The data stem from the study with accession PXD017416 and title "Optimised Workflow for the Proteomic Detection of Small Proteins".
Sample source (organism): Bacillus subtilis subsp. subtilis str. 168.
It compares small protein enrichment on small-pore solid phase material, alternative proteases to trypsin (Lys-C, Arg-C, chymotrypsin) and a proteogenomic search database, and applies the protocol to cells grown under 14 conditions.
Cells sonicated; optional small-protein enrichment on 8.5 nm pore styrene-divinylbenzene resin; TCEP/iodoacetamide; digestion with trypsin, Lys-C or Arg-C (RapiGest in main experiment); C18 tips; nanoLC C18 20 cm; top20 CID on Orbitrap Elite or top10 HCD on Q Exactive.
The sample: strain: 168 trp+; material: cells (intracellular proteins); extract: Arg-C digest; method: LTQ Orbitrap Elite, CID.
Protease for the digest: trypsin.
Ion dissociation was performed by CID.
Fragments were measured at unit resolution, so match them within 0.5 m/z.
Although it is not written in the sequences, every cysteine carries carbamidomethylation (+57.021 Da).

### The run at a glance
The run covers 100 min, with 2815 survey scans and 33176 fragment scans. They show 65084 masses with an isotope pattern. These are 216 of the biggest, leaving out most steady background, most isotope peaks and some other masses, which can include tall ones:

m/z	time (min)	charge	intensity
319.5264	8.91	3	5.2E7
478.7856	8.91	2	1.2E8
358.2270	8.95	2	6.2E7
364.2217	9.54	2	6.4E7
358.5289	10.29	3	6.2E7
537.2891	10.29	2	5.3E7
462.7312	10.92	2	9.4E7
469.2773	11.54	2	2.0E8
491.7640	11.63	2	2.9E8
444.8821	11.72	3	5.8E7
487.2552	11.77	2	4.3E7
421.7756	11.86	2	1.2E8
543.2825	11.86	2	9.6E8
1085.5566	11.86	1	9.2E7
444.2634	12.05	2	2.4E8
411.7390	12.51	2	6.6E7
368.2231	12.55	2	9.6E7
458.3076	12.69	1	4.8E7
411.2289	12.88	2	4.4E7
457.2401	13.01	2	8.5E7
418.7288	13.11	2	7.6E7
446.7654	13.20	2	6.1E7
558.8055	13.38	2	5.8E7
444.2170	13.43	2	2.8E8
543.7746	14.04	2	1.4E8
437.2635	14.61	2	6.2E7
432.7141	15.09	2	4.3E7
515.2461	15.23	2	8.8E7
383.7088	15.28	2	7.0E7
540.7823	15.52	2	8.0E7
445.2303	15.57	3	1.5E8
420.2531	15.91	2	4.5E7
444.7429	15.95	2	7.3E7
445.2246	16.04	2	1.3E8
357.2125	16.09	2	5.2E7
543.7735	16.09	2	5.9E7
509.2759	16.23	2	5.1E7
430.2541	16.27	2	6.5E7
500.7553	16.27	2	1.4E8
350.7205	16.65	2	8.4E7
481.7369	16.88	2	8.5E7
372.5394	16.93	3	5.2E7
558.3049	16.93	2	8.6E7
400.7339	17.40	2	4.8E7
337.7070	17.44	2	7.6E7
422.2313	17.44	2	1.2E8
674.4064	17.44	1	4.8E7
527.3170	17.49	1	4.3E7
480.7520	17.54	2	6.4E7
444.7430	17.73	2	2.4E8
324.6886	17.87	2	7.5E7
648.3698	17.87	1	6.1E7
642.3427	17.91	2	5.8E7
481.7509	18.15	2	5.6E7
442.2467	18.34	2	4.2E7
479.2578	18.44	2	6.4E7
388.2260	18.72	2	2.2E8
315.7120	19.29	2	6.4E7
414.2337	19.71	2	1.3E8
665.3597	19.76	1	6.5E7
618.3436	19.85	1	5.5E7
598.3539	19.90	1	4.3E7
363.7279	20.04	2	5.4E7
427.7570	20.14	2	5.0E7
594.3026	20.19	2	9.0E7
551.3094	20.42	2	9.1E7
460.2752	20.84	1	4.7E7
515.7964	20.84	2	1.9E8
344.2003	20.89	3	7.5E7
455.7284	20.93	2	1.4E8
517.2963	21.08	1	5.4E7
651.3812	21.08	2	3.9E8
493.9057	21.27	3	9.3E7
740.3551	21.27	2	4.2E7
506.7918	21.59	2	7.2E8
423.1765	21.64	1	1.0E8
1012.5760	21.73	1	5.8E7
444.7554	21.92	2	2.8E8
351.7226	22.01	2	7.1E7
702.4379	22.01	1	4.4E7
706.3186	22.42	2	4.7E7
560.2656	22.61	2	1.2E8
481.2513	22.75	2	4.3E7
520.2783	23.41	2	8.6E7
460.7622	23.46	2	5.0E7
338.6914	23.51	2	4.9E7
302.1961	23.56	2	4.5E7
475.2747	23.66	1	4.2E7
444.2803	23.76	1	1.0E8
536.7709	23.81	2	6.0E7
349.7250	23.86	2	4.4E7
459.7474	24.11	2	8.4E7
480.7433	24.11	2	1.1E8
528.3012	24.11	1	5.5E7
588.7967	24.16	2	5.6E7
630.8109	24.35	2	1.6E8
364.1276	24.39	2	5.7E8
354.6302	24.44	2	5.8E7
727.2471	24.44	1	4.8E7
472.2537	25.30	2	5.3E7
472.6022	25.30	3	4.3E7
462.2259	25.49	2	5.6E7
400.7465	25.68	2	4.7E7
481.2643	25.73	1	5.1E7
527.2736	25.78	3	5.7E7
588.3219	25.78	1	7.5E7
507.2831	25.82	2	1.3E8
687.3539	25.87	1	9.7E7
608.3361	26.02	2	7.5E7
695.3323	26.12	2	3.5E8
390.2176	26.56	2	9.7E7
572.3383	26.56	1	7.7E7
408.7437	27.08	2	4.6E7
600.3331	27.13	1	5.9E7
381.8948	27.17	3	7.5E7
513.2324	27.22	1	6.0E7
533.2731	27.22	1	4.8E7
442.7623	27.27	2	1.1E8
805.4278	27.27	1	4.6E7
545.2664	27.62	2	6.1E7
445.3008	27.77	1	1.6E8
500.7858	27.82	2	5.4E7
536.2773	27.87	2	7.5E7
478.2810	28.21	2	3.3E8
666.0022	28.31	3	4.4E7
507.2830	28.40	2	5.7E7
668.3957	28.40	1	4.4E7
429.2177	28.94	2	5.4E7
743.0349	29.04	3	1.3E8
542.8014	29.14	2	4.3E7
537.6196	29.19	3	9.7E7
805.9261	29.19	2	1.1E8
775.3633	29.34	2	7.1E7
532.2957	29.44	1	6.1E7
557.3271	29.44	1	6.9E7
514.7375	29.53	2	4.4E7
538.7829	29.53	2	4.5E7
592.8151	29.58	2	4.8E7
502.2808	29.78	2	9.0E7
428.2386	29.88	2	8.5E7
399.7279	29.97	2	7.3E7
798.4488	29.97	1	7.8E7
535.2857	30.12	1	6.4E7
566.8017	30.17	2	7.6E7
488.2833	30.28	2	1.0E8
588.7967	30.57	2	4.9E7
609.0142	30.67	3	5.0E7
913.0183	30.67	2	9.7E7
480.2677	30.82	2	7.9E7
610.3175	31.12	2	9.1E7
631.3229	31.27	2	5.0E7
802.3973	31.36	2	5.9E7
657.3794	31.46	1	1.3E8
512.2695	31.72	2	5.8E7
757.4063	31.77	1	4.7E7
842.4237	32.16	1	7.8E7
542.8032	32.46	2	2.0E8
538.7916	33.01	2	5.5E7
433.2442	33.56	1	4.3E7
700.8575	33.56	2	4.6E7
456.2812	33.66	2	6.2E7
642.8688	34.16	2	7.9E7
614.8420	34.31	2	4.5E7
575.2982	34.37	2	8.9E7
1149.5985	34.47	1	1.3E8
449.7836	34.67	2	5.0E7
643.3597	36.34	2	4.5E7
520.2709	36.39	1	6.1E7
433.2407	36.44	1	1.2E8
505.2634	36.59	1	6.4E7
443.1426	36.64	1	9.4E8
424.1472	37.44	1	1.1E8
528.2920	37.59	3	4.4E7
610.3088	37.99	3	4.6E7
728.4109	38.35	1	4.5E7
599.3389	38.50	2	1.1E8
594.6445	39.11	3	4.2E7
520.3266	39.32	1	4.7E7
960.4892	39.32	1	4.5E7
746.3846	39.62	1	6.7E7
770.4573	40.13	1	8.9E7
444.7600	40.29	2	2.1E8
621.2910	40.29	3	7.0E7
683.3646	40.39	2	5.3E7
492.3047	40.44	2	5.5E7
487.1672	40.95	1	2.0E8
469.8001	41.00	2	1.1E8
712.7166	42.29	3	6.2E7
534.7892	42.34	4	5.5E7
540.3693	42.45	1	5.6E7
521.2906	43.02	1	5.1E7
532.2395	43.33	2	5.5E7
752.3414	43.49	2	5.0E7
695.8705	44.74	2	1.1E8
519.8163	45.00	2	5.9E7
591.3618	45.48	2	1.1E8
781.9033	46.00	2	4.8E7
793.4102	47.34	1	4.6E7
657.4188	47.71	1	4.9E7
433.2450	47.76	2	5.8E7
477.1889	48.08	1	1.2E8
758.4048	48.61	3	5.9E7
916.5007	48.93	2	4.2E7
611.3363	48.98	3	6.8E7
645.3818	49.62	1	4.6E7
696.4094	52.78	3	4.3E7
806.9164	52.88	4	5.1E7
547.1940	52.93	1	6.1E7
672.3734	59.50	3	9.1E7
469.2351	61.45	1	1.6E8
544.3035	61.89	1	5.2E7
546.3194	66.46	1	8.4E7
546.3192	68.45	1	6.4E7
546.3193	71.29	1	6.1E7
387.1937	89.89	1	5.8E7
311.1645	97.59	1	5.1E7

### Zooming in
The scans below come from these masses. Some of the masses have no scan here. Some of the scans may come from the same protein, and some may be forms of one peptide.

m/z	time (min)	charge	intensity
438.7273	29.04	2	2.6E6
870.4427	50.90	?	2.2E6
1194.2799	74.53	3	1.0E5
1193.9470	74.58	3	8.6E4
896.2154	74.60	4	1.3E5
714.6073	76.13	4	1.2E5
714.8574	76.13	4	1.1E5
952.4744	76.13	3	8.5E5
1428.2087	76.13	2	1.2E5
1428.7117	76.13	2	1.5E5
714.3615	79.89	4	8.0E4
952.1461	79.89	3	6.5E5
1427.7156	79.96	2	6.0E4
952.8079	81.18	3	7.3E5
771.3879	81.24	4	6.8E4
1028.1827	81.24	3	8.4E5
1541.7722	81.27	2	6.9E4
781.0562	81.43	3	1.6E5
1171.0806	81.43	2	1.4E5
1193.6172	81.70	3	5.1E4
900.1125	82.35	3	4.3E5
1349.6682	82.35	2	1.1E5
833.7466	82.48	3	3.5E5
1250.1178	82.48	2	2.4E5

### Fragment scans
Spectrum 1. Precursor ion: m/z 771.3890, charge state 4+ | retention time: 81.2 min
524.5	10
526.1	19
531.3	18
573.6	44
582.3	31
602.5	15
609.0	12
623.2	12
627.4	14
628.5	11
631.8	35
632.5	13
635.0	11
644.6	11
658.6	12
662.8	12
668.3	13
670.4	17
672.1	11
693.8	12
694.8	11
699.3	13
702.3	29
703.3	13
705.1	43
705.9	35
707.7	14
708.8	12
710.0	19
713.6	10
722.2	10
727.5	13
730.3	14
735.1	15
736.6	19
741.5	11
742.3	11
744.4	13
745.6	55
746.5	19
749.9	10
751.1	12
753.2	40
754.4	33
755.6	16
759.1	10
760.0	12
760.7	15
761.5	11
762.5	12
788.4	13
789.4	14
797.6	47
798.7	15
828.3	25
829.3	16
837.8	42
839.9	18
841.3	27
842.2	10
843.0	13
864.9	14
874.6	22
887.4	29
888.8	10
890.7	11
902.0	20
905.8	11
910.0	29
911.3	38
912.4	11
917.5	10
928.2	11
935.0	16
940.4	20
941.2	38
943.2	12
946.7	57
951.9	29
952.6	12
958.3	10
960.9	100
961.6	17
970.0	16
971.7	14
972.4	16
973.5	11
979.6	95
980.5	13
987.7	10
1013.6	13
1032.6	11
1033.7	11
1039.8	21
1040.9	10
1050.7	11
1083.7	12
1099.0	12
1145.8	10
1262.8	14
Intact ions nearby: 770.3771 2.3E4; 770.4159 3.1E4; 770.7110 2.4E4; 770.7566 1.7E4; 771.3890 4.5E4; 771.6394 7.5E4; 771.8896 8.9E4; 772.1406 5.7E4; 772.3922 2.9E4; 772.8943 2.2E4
Identified fragments: 531.3 y(4) | 987.7 y(9) | 573.6 y(11)^2 +SA | 745.6 y(15)^2 | 837.8 y(17)^2 +LA | 911.3 y(18)^2 +F | 960.9 y(19)^2 +V | 1262.8 b(12) | 797.6 b(15)^2 +FLA
Suggested sequence: YATAEEVANTIVFLASDAASAINGTAQRVE
Assignment confidence: 99%

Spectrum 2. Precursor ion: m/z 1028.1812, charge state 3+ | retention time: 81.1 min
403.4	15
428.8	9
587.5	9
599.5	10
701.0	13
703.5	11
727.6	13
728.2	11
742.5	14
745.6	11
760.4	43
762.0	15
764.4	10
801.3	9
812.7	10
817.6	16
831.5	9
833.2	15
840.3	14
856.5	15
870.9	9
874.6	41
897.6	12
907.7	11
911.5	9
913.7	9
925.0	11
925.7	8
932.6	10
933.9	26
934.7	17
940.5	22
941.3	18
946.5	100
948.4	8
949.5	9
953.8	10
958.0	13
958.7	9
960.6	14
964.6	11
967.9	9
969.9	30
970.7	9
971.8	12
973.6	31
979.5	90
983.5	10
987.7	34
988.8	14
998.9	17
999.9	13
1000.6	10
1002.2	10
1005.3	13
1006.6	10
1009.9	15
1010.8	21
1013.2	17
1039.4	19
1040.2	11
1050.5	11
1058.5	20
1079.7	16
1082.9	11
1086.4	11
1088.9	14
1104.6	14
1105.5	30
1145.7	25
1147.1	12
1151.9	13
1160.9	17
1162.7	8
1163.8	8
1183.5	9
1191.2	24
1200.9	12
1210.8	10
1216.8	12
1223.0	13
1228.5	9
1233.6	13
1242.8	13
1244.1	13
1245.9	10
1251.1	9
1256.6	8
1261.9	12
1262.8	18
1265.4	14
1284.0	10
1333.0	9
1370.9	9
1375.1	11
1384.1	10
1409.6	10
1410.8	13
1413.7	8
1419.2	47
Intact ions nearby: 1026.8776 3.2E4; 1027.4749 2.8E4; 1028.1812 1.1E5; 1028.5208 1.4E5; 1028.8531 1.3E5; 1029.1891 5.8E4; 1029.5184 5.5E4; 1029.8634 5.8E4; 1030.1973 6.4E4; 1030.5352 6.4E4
The same neutral mass as scan 1, in a different charge state and at about the same time. Shared peaks include scan 1's b(12), y(9) and y(15)^2.
Identified fragments: 403.4 y(3) +RVE | 703.5 y(6) +TAQ | 760.4 y(7) +G | 874.6 y(8) +N | 987.7 y(9) +I | 1145.7 y(11) +SA | 1216.8 y(12) +A | 745.6 y(15)^2 +SDA | 764.4 b(7) | 949.5 b(9) +AN | 1050.5 b(10) +T | 1163.8 b(11) +I | 1262.8 b(12) +V | 1013.2 b(20)^2 | 1105.5 b(22)^2 +AI | 1419.2 b(28)^2 | 932.6 b(9)-NH3 | 960.6 y(19)^2 or b(19)-H2O^2 | 988.8 y(9)+i
Suggested sequence: YATAEEVANTIVFLASDAASAINGTAQRVE
Assignment confidence: 99%

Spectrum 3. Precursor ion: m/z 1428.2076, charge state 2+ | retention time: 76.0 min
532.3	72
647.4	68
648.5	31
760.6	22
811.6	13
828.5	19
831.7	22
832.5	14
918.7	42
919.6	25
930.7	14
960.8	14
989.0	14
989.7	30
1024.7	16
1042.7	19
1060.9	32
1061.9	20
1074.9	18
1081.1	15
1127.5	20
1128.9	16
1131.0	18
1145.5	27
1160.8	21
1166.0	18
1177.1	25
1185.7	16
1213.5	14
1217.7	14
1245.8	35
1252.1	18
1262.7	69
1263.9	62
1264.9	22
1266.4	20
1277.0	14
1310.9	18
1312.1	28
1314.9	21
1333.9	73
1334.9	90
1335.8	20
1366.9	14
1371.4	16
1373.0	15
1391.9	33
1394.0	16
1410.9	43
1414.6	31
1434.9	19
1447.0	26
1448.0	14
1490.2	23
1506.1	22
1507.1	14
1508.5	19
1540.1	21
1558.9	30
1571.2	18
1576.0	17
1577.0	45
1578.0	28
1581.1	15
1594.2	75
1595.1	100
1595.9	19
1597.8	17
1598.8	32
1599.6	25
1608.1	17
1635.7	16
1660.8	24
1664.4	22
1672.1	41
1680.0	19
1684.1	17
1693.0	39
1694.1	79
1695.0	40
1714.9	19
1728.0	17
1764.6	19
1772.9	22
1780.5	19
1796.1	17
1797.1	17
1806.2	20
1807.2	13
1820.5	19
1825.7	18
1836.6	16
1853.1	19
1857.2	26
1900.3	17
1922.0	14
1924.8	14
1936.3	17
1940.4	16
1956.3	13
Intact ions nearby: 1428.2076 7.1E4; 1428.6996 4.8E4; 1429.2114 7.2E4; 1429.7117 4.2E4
Relative to scan 2, the neutral mass is about 227.12 Da lighter. Shifted by that mass: that scan's y(8) to 647.4 (y(6) here), y(9) to 760.6 (y(7) here), y(11) to 918.7 (y(9) here), y(12) to 989.7 (y(10) here).
Identified fragments: 532.3 y(5) | 647.4 y(6) +N[+0.9840] | 760.6 y(7) +I | 831.7 y(8) +A | 918.7 y(9) +S | 989.7 y(10) +A | 1060.9 y(11) +A | 1333.9 y(14) +ASD | 1447.0 y(15) +L | 1594.2 y(16) +F | 1693.0 y(17) +V | 1806.2 y(18) +I | 1160.8 y(23)^2 | 1796.1 b(17) | 1042.7 y(11)-H2O | 1245.8 b(12)-NH3 | 1391.9 b(13)-H2O | 1262.7 y(13) or b(12) | 1576.0 b(15)-H2O or y(16)-H2O | 1577.0 b(15)-NH3 or y(16)-NH3 | 648.5 y(6)+i | 832.5 y(8)+i | 919.6 y(9)+i | 1061.9 y(11)+i | 1448.0 y(15)+i | 1797.1 b(17)+i | 1807.2 y(18)+i
Suggested sequence: YATAEEVANTIVFLASDAASAIN[+0.9840]GTAQR
Assignment confidence: 95%

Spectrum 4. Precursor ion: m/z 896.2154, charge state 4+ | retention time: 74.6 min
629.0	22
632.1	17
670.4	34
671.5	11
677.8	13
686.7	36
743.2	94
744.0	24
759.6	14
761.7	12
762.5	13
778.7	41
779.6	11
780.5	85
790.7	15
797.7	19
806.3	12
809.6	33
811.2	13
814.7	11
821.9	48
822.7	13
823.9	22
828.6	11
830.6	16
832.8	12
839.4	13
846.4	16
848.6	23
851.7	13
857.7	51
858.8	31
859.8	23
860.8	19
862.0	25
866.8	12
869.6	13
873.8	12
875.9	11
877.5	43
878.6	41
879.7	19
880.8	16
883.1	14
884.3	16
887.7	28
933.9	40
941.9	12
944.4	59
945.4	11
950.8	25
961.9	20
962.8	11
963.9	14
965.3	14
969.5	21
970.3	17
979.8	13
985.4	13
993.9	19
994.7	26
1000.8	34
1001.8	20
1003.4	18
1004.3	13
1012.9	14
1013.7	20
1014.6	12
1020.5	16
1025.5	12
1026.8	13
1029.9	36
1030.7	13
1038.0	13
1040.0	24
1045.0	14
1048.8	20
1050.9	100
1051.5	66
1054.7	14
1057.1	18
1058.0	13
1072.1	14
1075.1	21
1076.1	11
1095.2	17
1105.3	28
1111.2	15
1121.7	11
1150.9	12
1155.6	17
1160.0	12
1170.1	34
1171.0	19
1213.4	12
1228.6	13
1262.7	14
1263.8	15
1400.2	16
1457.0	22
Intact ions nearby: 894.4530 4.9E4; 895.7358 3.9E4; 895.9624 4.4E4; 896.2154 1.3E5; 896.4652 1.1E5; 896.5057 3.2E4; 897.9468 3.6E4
Identified fragments: none made
Suggested sequence: no reliable match

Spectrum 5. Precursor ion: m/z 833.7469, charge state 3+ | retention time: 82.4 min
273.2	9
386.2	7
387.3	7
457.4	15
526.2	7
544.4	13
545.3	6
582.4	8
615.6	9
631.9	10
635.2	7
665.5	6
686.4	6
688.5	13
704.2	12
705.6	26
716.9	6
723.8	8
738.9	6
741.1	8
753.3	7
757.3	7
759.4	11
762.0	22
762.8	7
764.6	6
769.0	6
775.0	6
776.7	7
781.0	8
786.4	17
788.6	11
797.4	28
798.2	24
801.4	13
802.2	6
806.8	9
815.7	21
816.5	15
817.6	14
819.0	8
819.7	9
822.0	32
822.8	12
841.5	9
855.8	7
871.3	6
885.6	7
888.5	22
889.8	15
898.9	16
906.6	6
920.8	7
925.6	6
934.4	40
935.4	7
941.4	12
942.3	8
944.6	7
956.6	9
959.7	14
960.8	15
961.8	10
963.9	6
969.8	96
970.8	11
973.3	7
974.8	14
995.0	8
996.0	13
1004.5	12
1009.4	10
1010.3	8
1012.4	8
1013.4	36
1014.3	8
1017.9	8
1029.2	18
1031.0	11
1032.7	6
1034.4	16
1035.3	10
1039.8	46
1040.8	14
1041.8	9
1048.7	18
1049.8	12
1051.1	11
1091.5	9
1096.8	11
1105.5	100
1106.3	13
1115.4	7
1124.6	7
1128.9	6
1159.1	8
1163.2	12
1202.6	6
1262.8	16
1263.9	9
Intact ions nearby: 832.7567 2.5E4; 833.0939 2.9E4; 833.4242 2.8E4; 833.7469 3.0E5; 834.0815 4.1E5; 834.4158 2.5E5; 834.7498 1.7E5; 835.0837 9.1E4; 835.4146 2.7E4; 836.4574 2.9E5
Identified fragments: 906.6 y(10) | 665.5 b(6) | 631.9 b(12)^2 | 705.6 b(13)^2 +F | 762.0 b(14)^2 +L | 797.4 b(15)^2 +A | 934.4 b(18)^2 +SDA | 969.8 b(19)^2 +A | 1013.4 b(20)^2 +S | 1048.7 b(21)^2 +A | 1105.5 b(22)^2 +I | 386.2 y(4)-H2O | 686.4 y(8)-H2O | 801.4 y(9)-H2O | 788.6 b(15)-H2O^2 | 1039.8 b(21)-H2O^2
Suggested sequence: YATAEEVANTIVFLASDAASAINGT
Assignment confidence: 90%

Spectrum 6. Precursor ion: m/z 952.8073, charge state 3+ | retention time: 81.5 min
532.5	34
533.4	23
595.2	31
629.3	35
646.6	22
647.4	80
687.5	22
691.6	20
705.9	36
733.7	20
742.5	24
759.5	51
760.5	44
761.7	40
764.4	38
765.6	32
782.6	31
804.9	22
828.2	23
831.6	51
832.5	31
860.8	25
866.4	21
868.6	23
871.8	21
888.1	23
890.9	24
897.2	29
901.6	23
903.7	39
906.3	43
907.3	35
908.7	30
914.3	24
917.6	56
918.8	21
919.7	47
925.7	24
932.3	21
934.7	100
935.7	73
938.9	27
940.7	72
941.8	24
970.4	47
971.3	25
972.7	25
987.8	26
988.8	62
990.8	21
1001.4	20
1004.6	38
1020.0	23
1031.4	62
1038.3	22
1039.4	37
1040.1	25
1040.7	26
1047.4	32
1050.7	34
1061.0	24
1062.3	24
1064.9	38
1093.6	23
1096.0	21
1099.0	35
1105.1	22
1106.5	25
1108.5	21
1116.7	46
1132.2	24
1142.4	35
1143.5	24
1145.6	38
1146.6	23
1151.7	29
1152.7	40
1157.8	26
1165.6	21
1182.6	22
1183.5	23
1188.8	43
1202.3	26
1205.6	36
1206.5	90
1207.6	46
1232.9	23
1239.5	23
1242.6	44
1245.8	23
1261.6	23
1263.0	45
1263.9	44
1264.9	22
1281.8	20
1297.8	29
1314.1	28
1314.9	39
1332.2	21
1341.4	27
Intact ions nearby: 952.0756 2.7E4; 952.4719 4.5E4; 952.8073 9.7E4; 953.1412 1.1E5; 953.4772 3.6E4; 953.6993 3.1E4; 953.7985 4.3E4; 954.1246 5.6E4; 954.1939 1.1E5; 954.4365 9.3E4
Identified fragments: 532.5 y(5) | 647.4 y(6) +N[+0.9840] | 760.5 y(7) +I | 831.6 y(8) +A | 903.7 y(18)^2 | 764.4 b(7) | 1341.4 b(27)^2 | 742.5 y(7)-H2O | 901.6 y(9)-NH3 | 1245.8 b(12)-NH3 or y(13)-NH3 | 832.5 y(8)+i
Suggested sequence: YATAEEVANTIVFLASDAASAIN[+0.9840]GTAQR at M+1
Assignment confidence: 45%
Alternatives: YATAEEVAN[+0.9840]TIVFLASDAASAINGTAQR at M+1, 20%

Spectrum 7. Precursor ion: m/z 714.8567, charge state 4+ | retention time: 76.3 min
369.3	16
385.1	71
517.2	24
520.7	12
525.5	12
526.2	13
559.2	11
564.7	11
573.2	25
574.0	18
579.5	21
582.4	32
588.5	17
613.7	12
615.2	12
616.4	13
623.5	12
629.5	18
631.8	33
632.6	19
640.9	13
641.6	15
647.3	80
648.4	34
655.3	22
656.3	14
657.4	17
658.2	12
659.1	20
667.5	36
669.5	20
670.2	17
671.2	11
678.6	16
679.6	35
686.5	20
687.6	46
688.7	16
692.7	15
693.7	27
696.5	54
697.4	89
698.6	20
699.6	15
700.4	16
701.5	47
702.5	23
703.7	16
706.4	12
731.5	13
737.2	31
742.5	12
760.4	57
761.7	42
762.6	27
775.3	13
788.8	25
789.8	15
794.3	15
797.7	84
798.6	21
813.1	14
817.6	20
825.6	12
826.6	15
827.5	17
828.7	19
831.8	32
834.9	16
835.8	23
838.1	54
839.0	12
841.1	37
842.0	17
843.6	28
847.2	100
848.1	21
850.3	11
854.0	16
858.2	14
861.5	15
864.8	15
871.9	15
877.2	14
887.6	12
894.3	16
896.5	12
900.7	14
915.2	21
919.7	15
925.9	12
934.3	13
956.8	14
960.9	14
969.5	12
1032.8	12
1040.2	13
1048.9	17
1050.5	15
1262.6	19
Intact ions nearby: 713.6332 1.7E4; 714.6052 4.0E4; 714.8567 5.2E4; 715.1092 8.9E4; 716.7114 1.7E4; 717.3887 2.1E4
Identified fragments: 647.3 y(6) | 760.4 y(7) +I | 667.5 y(14)^2 | 847.2 y(17)^2 +VFL | 1050.5 b(10) | 761.7 b(14)^2 | 841.1 b(16)^2 +AS | 969.5 b(19)^2 +DAA | 631.8 y(13)^2 or b(12)^2 | 797.7 y(16)^2 or b(15)^2 | 1262.6 y(13) or b(12) | 648.4 y(6)+i
Suggested sequence: YATAEEVANTIVFLASDAASAIN[+0.9840]GTAQR at M+1
Assignment confidence: 65%

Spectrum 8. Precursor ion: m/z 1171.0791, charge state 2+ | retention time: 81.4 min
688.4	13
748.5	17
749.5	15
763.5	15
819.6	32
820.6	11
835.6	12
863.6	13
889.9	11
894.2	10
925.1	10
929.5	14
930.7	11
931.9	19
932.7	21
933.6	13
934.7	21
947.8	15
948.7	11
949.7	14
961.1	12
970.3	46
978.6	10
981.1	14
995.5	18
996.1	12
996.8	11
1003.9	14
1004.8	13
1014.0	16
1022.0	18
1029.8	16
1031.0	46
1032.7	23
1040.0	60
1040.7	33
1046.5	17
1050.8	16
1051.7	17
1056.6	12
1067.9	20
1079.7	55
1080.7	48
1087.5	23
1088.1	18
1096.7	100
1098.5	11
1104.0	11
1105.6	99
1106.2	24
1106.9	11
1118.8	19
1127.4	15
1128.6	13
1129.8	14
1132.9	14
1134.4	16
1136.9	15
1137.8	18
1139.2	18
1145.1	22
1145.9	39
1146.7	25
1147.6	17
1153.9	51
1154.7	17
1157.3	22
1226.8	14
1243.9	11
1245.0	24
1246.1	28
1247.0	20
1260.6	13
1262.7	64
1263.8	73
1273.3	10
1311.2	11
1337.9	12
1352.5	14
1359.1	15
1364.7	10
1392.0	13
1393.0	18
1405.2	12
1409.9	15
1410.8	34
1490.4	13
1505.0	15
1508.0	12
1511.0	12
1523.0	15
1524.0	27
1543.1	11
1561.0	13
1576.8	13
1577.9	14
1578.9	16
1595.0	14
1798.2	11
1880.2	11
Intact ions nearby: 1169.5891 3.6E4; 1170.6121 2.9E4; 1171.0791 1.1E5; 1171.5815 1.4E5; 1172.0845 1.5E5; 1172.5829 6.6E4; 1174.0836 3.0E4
Compared with scan 2, the neutral mass is about 741.38 Da lighter. Shared peaks include scan 2's b(9), b(10) and b(12).
Identified fragments: 748.5 y(8) | 819.6 y(9) +A | 932.7 y(10) +L | 1079.7 y(11) +F | 1393.0 y(14) +TIV | 835.6 b(8) | 949.7 b(9) +N | 1050.8 b(10) +T | 1262.7 b(12) +IV | 1409.9 b(13) +F | 1523.0 b(14) +L | 1032.7 b(10)-H2O | 820.6 y(9)+i | 933.6 y(10)+i
Suggested sequence: YATAEEVANTIVFLASDAASAIN
Assignment confidence: 60%

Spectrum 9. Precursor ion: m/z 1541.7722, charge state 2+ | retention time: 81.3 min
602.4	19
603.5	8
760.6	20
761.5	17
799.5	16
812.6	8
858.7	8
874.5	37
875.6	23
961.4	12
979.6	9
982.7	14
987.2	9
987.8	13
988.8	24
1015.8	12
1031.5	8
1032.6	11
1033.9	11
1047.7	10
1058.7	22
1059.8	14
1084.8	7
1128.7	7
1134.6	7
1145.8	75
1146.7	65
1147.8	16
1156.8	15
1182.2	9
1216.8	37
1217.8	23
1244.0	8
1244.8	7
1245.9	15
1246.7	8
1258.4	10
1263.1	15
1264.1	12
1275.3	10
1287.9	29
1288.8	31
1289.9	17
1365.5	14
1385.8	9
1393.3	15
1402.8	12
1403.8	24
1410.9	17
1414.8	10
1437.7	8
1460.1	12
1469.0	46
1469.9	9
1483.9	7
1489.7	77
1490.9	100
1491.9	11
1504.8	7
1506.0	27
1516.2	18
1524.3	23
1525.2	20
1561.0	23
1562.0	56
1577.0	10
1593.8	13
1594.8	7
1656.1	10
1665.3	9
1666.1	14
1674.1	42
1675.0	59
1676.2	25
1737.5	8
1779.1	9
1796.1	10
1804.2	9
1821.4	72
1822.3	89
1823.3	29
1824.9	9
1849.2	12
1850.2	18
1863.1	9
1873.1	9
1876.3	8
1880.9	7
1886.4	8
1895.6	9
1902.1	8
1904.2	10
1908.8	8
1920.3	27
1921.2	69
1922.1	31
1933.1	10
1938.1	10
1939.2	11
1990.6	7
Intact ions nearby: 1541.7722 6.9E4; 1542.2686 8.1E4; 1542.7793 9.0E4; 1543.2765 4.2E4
Same neutral mass as scan 2, in a different charge state and at about the same time. Shared peaks include that scan's y(7), y(8), y(9), y(11) and y(12).
Identified fragments: 602.4 y(5) | 760.6 y(7) +GT | 874.5 y(8) +N | 987.8 y(9) +I | 1058.7 y(10) +A | 1145.8 y(11) +S | 1216.8 y(12) +A | 1287.9 y(13) +A | 1402.8 y(14) +D | 1561.0 y(16) +AS | 1674.1 y(17) +L | 1920.3 y(19) +VF | 1796.1 b(17) | 1938.1 b(19) +AA | 1128.7 y(11)-NH3 | 1385.8 y(14)-NH3 | 1656.1 y(17)-H2O | 1902.1 y(19)-H2O | 1032.6 b(10)-H2O | 1245.9 b(12)-NH3 | 1506.0 b(14)-NH3 | 1577.0 b(15)-NH3 | 1779.1 b(17)-NH3 | 1849.2 b(18)-H2O | 603.5 y(5)+i | 875.6 y(8)+i | 1059.8 y(10)+i | 1146.7 y(11)+i | 1217.8 y(12)+i | 1246.7 b(12)-NH3+i | 1939.2 b(19)+i
Suggested sequence: YATAEEVANTIVFLASDAASAINGTAQRVE
Assignment confidence: 99%

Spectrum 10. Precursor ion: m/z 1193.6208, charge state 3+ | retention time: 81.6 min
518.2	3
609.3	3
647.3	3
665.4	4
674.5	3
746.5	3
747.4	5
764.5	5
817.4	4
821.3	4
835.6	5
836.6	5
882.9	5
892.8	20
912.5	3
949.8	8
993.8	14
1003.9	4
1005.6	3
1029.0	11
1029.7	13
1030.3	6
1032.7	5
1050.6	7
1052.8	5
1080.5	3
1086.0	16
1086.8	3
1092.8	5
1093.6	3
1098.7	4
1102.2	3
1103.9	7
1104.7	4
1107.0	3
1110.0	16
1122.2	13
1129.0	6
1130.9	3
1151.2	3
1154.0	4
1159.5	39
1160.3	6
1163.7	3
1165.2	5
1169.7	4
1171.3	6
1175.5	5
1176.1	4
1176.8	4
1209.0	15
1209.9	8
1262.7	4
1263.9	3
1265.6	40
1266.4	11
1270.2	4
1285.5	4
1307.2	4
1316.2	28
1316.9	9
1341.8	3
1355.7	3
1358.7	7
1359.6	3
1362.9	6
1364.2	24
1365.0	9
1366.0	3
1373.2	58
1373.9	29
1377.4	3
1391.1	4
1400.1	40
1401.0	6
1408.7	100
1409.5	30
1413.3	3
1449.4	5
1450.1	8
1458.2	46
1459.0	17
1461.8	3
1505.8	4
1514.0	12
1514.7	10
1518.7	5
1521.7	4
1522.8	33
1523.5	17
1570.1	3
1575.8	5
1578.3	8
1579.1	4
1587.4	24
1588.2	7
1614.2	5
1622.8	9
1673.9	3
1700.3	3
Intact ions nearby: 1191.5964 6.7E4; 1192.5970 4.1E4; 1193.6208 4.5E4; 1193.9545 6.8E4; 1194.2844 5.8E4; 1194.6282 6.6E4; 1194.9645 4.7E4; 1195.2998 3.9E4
Compared with scan 1, this peptide measures about 496.31 Da heavier. Recurring here: that scan's b(12). Shifted by that mass, divided by the ion's charge: scan 1's y(15)^2 to 993.8 (y(20)^2 here), y(17)^2 to 1086.0 (y(22)^2 here), y(18)^2 to 1159.5 (y(23)^2 here), y(19)^2 to 1209.0 (y(24)^2 here).
Identified fragments: 1098.7 y(10) | 892.8 y(18)^2 | 993.8 y(20)^2 +SD | 1029.0 y(21)^2 +A | 1086.0 y(22)^2 +L | 1159.5 y(23)^2 +F | 1209.0 y(24)^2 +V | 1265.6 y(25)^2 +I | 1316.2 y(26)^2 +T | 1373.2 y(27)^2 +N | 1408.7 y(28)^2 +A | 1458.2 y(29)^2 +V | 1622.8 y(32)^2 +AEE | 665.4 b(6) | 1163.7 b(11) | 1262.7 b(12) +V | 1522.8 b(14) +FL | 518.2 b(5)-H2O | 647.3 b(6)-H2O | 1505.8 b(14)-NH3 | 1575.8 b(15)-H2O | 1364.2 y(27)-NH3^2 or y(27)-H2O^2 | 1263.9 b(12)+i
Suggested sequence: YATAEEVANTIVFLASDAASAINGTAQRVEGGIIR
Assignment confidence: 90%

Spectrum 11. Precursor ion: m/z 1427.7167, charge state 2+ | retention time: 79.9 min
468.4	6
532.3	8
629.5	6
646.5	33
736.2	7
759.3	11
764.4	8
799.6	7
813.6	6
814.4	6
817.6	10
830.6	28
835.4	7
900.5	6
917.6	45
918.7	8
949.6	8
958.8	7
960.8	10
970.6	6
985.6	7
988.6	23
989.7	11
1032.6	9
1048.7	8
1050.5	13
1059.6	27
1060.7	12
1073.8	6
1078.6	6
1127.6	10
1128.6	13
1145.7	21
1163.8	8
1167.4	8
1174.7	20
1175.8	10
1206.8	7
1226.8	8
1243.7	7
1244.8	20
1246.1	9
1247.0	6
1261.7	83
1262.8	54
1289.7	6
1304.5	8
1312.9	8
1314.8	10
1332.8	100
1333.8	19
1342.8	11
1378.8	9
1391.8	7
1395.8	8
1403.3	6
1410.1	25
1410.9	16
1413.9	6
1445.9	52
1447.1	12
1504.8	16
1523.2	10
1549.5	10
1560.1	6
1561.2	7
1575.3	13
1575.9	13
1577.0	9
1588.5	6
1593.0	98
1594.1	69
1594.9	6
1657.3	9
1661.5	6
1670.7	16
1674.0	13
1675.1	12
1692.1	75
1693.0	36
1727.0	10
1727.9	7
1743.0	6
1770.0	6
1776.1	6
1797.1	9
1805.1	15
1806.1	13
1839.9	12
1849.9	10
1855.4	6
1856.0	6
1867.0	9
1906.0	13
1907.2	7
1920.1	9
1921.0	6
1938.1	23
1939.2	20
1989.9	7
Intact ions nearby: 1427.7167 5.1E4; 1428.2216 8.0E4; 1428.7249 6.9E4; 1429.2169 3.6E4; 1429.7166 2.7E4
Against scan 2, the neutral mass is about 228.10 Da lighter. Shared peaks include that scan's b(7), b(9), b(10) and b(11). Shifted by that mass: that scan's y(7) to 532.3 (y(5) here), y(8) to 646.5 (y(6) here), y(11) to 917.6 (y(9) here), y(12) to 988.6 (y(10) here).
Identified fragments: 532.3 y(5) | 646.5 y(6) +N | 830.6 y(8) +AI | 917.6 y(9) +S | 988.6 y(10) +A | 1059.6 y(11) +A | 1174.7 y(12) +D | 1261.7 y(13) +S | 1332.8 y(14) +A | 1445.9 y(15) +L | 1593.0 y(16) +F | 1692.1 y(17) +V | 1805.1 y(18) +I | 1906.0 y(19) +T | 764.4 b(7) | 949.6 b(9) +AN | 1050.5 b(10) +T | 1163.8 b(11) +I | 1867.0 b(18) | 1938.1 b(19) +A | 629.5 y(6)-NH3 | 813.6 y(8)-NH3 | 970.6 y(10)-H2O | 1243.7 y(13)-H2O | 1314.8 y(14)-H2O | 1674.0 y(17)-H2O | 817.6 b(8)-H2O | 1032.6 b(10)-H2O | 1145.7 b(11)-H2O | 1391.8 b(13)-H2O | 1504.8 b(14)-H2O | 1849.9 b(18)-NH3 | 1920.1 b(19)-H2O | 1244.8 b(12)-H2O or y(13)-NH3 | 1575.9 b(15)-H2O or y(16)-NH3 | 918.7 y(9)+i | 989.7 y(10)+i | 1060.7 y(11)+i | 1175.8 y(12)+i | 1333.8 y(14)+i | 1447.1 y(15)+i | 1675.1 y(17)-H2O+i | 1693.0 y(17)+i | 1806.1 y(18)+i | 1907.2 y(19)+i | 1939.2 b(19)+i
Suggested sequence: YATAEEVANTIVFLASDAASAINGTAQR
Assignment confidence: 99%

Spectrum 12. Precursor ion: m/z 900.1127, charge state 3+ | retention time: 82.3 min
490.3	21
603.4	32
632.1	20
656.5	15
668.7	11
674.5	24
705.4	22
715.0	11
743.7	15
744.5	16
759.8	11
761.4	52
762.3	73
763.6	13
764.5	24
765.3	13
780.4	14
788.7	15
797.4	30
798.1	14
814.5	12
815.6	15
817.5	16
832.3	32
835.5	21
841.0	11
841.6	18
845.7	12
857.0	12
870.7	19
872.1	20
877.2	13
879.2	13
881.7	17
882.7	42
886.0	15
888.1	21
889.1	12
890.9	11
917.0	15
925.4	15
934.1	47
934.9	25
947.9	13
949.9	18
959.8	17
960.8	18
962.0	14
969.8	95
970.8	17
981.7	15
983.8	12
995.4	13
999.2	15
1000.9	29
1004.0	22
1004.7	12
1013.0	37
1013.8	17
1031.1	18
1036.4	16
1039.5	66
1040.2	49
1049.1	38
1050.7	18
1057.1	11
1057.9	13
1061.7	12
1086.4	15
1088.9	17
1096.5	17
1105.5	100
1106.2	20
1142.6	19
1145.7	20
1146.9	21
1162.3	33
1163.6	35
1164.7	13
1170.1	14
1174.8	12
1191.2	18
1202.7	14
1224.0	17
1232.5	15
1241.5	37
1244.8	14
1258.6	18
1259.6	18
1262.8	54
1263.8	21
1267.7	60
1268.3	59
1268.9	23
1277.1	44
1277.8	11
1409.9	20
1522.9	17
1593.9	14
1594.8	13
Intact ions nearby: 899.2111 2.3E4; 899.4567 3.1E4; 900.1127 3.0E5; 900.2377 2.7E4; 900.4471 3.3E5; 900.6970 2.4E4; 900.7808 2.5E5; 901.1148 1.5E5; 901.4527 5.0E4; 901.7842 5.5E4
Compared with scan 11, this peptide measures about 156.10 Da lighter. The peaks in common include scan 11's b(7), b(10) and b(11). Moved by the same mass: that scan's y(6) to 490.3 (y(5) here), y(8) to 674.5 (y(7) here), y(9) to 761.4 (y(8) here), y(10) to 832.3 (y(9) here).
Identified fragments: 490.3 y(5) | 603.4 y(6) +I | 674.5 y(7) +A | 761.4 y(8) +S | 832.3 y(9) +A | 764.5 b(7) | 835.5 b(8) +A | 1050.7 b(10) +NT | 1163.6 b(11) +I | 1262.8 b(12) +V | 1409.9 b(13) +F | 705.4 b(13)^2 | 1522.9 b(14) +L | 762.3 b(14)^2 | 1593.9 b(15) +A | 797.4 b(15)^2 | 841.0 b(16)^2 +S | 934.1 b(18)^2 +DA | 969.8 b(19)^2 +A | 1013.0 b(20)^2 +S | 1162.3 b(23)^2 +AIN | 1241.5 b(25)^2 +GT | 1277.1 b(26)^2 +A | 814.5 y(9)-H2O | 817.5 b(8)-H2O | 1145.7 b(11)-H2O | 1244.8 b(12)-H2O | 1039.5 b(21)-H2O^2 | 1267.7 b(26)-H2O^2 | 1105.5 y(12) or b(22)^2 | 765.3 b(7)+i | 1164.7 b(11)+i | 1263.8 b(12)+i | 1594.8 b(15)+i
Suggested sequence: YATAEEVANTIVFLASDAASAINGTAQ
Assignment confidence: 99%

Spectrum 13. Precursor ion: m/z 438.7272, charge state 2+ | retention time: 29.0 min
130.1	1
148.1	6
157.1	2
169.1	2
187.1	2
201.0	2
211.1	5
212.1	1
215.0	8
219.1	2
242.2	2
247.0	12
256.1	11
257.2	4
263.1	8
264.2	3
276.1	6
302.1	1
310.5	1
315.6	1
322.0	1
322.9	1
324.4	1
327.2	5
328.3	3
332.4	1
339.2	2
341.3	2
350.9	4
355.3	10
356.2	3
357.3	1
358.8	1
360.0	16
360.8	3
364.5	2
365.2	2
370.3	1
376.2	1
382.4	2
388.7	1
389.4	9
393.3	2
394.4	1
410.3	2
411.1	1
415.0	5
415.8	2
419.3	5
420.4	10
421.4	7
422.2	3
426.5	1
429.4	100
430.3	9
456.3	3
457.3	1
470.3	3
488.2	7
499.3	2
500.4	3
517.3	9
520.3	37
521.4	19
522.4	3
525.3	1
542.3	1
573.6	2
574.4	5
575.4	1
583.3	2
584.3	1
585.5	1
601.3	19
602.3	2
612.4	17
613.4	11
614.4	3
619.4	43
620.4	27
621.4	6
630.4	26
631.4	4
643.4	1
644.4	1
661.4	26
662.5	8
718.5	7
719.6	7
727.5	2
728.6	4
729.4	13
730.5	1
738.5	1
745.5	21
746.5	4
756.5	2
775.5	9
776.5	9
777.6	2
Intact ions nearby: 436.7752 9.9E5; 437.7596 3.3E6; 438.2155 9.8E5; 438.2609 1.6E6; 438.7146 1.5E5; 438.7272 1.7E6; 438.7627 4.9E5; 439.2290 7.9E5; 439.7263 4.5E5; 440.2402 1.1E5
Identified fragments: 148.1 y(1) +E | 389.4 y(3) +LK | 517.3 y(4) +Q | 630.4 y(5) +L | 745.5 y(6) +D | 247.0 b(2) +MD | 488.2 b(4) +LQ | 601.3 b(5) +L | 729.4 b(6) +K | 500.4 y(4)-NH3 | 612.4 y(5)-H2O | 470.3 b(4)-H2O | 583.3 b(5)-H2O | 219.1 a(2) | 429.4 p-H2O^2 | 602.3 b(5)+i | 631.4 y(5)+i | 730.5 b(6)+i | 746.5 y(6)+i
Suggested sequence: MDLQLKE
Assignment confidence: 99%

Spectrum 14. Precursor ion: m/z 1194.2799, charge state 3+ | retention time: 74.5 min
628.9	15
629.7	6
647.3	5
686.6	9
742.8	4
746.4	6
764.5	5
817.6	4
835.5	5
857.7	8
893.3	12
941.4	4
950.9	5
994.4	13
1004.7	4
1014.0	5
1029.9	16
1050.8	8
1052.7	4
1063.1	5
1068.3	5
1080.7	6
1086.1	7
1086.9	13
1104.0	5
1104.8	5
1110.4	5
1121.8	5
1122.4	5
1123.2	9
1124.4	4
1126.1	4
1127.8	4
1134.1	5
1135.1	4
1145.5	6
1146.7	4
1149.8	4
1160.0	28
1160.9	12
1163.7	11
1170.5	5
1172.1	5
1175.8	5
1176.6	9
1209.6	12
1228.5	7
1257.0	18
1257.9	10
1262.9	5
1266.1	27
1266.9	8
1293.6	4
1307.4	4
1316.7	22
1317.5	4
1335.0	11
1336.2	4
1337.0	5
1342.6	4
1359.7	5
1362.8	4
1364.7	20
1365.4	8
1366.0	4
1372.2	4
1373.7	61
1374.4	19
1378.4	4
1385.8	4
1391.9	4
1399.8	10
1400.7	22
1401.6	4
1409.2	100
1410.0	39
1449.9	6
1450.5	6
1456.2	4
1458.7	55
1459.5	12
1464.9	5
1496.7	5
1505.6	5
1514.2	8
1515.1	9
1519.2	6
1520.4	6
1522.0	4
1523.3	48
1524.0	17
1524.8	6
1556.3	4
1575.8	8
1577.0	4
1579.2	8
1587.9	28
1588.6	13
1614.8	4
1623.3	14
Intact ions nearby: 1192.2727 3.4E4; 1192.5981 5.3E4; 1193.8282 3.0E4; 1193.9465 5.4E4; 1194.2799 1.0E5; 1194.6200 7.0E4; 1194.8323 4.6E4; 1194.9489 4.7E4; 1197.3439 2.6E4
Against scan 10, this peptide measures about 1.98 Da heavier. Shared peaks include that scan's b(11), y(25)^2, y(28)^2, y(29)^2 and y(32)^2.
Identified fragments: 893.3 y(18)^2 | 994.4 y(20)^2 +SD | 1029.9 y(21)^2 +A | 1086.9 y(22)^2 +L | 1160.0 y(23)^2 +F | 1209.6 y(24)^2 +V | 1266.1 y(25)^2 +I | 1316.7 y(26)^2 +T | 1373.7 y(27)^2 +N | 1409.2 y(28)^2 +A | 1458.7 y(29)^2 +V | 1523.3 y(30)^2 +E | 1587.9 y(31)^2 +E | 1623.3 y(32)^2 +A | 1163.7 b(11) | 1364.7 y(27)-H2O^2 | 647.3 b(6)-H2O | 1145.5 b(11)-H2O | 1575.8 b(15)-H2O | 1146.7 b(11)-H2O+i | 1577.0 b(15)-H2O+i
Suggested sequence: YATAEEVANTIVFLASDAASAIN[+0.9840]GTAQ[+0.9840]RVEGGIIR
Assignment confidence: 60%

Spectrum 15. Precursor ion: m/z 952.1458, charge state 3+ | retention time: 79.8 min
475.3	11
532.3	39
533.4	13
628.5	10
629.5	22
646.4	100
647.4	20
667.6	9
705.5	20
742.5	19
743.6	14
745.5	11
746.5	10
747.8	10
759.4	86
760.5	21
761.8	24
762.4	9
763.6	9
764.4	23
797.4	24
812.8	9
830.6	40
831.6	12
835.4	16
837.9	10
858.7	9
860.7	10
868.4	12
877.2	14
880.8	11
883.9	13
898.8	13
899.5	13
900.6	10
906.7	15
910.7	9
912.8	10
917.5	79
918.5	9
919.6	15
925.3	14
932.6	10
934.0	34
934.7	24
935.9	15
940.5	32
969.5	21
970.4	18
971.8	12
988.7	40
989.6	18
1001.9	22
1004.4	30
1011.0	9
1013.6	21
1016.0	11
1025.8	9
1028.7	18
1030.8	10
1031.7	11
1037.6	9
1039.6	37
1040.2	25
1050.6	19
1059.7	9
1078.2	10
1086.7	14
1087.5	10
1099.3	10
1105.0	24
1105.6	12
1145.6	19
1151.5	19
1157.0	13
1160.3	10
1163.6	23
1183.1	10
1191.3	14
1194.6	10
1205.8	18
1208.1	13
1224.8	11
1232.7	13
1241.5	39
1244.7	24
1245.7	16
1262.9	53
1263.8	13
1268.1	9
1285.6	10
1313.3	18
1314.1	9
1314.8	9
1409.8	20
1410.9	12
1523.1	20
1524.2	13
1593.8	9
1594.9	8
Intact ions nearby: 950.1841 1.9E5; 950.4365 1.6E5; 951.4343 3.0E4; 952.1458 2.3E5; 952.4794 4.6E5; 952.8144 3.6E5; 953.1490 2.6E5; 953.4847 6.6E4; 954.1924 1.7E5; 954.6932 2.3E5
Same neutral mass as scan 11, in a different charge state and at about the same time. The peaks in common include that scan's b(10), b(11), y(5), y(6), y(8), y(9), y(10) and y(11).
Identified fragments: 475.3 y(4) | 532.3 y(5) +G | 646.4 y(6) +N | 759.4 y(7) +I | 830.6 y(8) +A | 917.5 y(9) +S | 988.7 y(10) +A | 1059.7 y(11) +A | 1160.3 y(23)^2 | 1224.8 y(24)^2 +E | 764.4 b(7) | 835.4 b(8) +A | 1050.6 b(10) +NT | 1163.6 b(11) +I | 1262.9 b(12) +V | 1593.8 b(15) +FLA | 898.8 b(17)^2 +SD | 934.0 b(18)^2 +A | 969.5 b(19)^2 +A | 1241.5 b(25)^2 | 1145.6 b(11)-H2O | 1004.4 b(20)-H2O^2 | 1039.6 b(21)-H2O^2 | 797.4 b(15)^2 or y(16)^2 | 1244.7 b(12)-H2O or y(13)-NH3 | 533.4 y(5)+i | 647.4 y(6)+i | 760.5 y(7)+i | 831.6 y(8)+i | 918.5 y(9)+i | 989.6 y(10)+i | 1263.8 b(12)+i | 1594.9 b(15)+i
Suggested sequence: YATAEEVANTIVFLASDAASAINGTAQR
Assignment confidence: 99%

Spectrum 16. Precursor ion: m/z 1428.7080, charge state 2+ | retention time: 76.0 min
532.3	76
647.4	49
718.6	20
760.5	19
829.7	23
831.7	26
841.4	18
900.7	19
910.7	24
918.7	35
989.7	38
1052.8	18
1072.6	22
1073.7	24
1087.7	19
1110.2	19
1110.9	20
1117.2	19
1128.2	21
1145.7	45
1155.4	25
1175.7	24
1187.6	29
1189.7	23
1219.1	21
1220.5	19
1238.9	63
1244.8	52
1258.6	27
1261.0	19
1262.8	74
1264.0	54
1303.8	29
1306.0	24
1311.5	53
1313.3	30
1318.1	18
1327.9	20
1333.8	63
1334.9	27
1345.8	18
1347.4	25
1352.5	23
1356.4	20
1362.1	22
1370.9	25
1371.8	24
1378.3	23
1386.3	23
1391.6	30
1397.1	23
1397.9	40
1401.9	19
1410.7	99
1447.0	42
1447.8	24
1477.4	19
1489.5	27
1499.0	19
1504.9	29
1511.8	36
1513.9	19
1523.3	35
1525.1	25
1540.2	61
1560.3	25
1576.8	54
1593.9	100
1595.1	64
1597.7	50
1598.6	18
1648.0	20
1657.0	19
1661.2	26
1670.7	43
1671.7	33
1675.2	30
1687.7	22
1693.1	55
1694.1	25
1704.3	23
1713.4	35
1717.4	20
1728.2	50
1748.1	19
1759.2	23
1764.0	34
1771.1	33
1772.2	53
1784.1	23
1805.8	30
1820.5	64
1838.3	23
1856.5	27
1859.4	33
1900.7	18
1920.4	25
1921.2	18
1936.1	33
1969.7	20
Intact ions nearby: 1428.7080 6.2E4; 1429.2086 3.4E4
Compared with scan 3, this peptide measures about 1.00 Da heavier. Shared peaks include that scan's y(7), y(8), y(9), y(10), y(14), y(15), y(16) and y(17).
Identified fragments: 532.3 y(5) | 647.4 y(6) +N[+0.9840] | 760.5 y(7) +I | 831.7 y(8) +A | 918.7 y(9) +S | 989.7 y(10) +A | 1175.7 y(12) +DA | 1262.8 y(13) +S | 1333.8 y(14) +A | 1447.0 y(15) +L | 1593.9 y(16) +F | 1693.1 y(17) +V | 1347.4 y(27)^2 | 1410.7 b(13) | 900.7 y(9)-H2O | 1264.0 y(13)+i | 1334.9 y(14)+i | 1447.8 y(15)+i | 1595.1 y(16)+i | 1694.1 y(17)+i
Suggested sequence: YATAEEVAN[+0.9840]TIVFLASDAASAIN[+0.9840]GTAQR
Assignment confidence: 75%
Alternatives: YATAEEVANTIVFLASDAASAIN[+0.9840]GTAQR at M+1, 5%

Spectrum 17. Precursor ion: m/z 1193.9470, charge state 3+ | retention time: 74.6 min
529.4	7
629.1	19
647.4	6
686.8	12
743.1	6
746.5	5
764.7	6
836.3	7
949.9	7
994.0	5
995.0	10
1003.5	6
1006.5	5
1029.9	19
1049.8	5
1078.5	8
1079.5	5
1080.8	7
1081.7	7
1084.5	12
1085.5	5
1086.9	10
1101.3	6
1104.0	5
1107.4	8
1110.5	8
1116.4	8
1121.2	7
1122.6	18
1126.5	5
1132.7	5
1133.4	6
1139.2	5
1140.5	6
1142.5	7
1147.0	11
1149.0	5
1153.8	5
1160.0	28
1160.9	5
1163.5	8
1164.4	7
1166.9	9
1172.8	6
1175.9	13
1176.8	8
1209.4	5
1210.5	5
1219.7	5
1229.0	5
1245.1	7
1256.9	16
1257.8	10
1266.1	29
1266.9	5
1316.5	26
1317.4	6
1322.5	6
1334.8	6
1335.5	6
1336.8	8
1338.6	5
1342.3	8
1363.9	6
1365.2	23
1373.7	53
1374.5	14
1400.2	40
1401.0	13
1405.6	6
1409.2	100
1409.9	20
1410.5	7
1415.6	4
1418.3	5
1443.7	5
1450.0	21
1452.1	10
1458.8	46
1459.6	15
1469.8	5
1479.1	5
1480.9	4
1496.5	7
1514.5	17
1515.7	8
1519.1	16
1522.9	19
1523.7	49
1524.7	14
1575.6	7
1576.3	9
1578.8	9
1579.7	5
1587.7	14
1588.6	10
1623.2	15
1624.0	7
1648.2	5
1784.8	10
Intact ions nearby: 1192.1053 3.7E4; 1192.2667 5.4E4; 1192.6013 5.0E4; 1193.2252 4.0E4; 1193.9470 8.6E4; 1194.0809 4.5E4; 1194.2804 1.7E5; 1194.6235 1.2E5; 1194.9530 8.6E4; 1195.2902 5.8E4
Relative to scan 10, the neutral mass is about 0.98 Da heavier. The peaks in common include scan 10's b(11), y(23)^2, y(24)^2, y(25)^2, y(26)^2 and y(32)^2.
Identified fragments: 1256.9 y(12) | 629.1 y(12)^2 | 1784.8 y(18) | 1029.9 y(21)^2 +ASD | 1160.0 y(23)^2 +FL | 1209.4 y(24)^2 +V | 1266.1 y(25)^2 +I | 1316.5 y(26)^2 +T | 1373.7 y(27)^2 +N | 1409.2 y(28)^2 +A | 1587.7 y(31)^2 +EEV | 1623.2 y(32)^2 +A | 1163.5 b(11) | 1409.9 b(13) +VF | 1080.8 y(10)-H2O | 647.4 b(6)-H2O | 746.5 b(7)-H2O | 686.8 y(13)^2 or y(21)^3 | 1400.2 y(28)-H2O^2 or y(28)-NH3^2 | 1522.9 b(14) or y(30)^2 | 1164.4 b(11)+i | 1257.8 y(12)+i
Suggested sequence: YATAEEVANTIVFLASDAASAIN[+0.9840]GTAQRVEGGIIR
Assignment confidence: 65%
Alternatives: YATAEEVANTIVFLASDAASAINGTAQ[+0.9840]RVEGGIIR, 5%

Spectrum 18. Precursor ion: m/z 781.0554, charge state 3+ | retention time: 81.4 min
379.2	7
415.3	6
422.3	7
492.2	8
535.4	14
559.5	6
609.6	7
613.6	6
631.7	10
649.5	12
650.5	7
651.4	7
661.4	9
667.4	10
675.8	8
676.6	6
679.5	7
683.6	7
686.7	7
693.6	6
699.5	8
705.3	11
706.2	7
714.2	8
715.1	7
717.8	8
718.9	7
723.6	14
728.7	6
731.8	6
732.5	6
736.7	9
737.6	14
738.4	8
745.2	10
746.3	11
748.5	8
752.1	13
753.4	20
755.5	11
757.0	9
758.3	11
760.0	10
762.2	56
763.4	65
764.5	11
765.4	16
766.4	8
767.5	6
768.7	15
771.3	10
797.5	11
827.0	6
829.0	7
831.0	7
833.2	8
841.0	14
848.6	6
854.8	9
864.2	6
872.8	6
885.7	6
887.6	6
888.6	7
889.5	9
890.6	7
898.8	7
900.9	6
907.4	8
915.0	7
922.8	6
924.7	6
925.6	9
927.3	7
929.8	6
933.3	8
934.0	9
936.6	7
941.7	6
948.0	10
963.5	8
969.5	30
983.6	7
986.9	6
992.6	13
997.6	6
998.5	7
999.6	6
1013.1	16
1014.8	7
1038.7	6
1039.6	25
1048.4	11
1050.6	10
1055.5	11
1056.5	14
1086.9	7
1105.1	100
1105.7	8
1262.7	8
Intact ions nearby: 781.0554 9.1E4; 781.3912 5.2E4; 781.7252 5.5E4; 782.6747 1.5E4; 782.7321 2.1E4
Compared with scan 5, the neutral mass is about 158.07 Da lighter. Recurring here: scan 5's b(13)^2, b(14)^2, b(15)^2, b(18)^2, b(19)^2, b(20)^2, b(21)^2 and b(22)^2. Shifted by that mass: scan 5's y(10) to 748.5 (y(8) here).
Identified fragments: 661.4 y(7) | 748.5 y(8) +S | 1050.6 b(10) | 1262.7 b(12) +IV | 705.3 b(13)^2 +F | 762.2 b(14)^2 +L | 797.5 b(15)^2 +A | 841.0 b(16)^2 +S | 934.0 b(18)^2 +DA | 969.5 b(19)^2 +A | 1013.1 b(20)^2 +S | 1048.4 b(21)^2 +A | 1105.1 b(22)^2 +I | 746.3 b(7)-H2O | 889.5 b(17)-H2O^2 | 1039.6 b(21)-H2O^2
Suggested sequence: YATAEEVANTIVFLASDAASAIN
Assignment confidence: 60%

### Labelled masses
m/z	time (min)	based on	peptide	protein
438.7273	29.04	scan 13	MDLQLKE	yvrD
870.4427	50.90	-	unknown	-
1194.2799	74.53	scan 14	YATAEEVANTIVFLASDAASAIN[+0.9840]GTAQ[+0.9840]RVEGGIIR (uncertain)	yvrD, if the peptide is right
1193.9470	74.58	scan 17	YATAEEVANTIVFLASDAASAIN[+0.9840]GTAQRVEGGIIR (uncertain)	yvrD, if the peptide is right
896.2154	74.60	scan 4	unknown	-
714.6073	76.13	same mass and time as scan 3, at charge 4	YATAEEVANTIVFLASDAASAIN[+0.9840]GTAQR	yvrD
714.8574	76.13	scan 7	YATAEEVANTIVFLASDAASAIN[+0.9840]GTAQR at M+1 (uncertain)	yvrD, if the peptide is right
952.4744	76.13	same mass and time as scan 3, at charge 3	YATAEEVANTIVFLASDAASAIN[+0.9840]GTAQR	yvrD
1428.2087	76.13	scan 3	YATAEEVANTIVFLASDAASAIN[+0.9840]GTAQR	yvrD
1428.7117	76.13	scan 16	YATAEEVAN[+0.9840]TIVFLASDAASAIN[+0.9840]GTAQR (uncertain)	yvrD
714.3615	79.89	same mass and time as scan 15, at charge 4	YATAEEVANTIVFLASDAASAINGTAQR	yvrD
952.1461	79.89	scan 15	YATAEEVANTIVFLASDAASAINGTAQR	yvrD
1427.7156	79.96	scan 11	YATAEEVANTIVFLASDAASAINGTAQR	yvrD
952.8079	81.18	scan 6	YATAEEVANTIVFLASDAASAIN[+0.9840]GTAQR at M+1 (only a guess)	yvrD, if the peptide is right
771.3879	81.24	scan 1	YATAEEVANTIVFLASDAASAINGTAQRVE	yvrD
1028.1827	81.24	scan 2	YATAEEVANTIVFLASDAASAINGTAQRVE	yvrD
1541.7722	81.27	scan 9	YATAEEVANTIVFLASDAASAINGTAQRVE	yvrD
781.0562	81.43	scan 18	YATAEEVANTIVFLASDAASAIN (uncertain)	yvrD, if the peptide is right
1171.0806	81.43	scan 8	YATAEEVANTIVFLASDAASAIN (uncertain)	yvrD, if the peptide is right
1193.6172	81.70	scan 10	YATAEEVANTIVFLASDAASAINGTAQRVEGGIIR	yvrD
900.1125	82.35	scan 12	YATAEEVANTIVFLASDAASAINGTAQ	yvrD
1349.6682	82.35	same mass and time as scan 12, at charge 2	YATAEEVANTIVFLASDAASAINGTAQ	yvrD
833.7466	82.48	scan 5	YATAEEVANTIVFLASDAASAINGT	yvrD
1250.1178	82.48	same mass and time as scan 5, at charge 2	YATAEEVANTIVFLASDAASAINGT	yvrD

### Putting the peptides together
- Scans 1, 2, 3, 5, 9, 10, 11, 12, 13, 15 and 16: 6 peptides of Uncharacterized oxidoreductase YvrD (yvrD, O34782). These scans cover residues 1-7 and 227-261 of its 263 residues. Scans 6, 7, 8, 14, 17 and 18 may belong here too.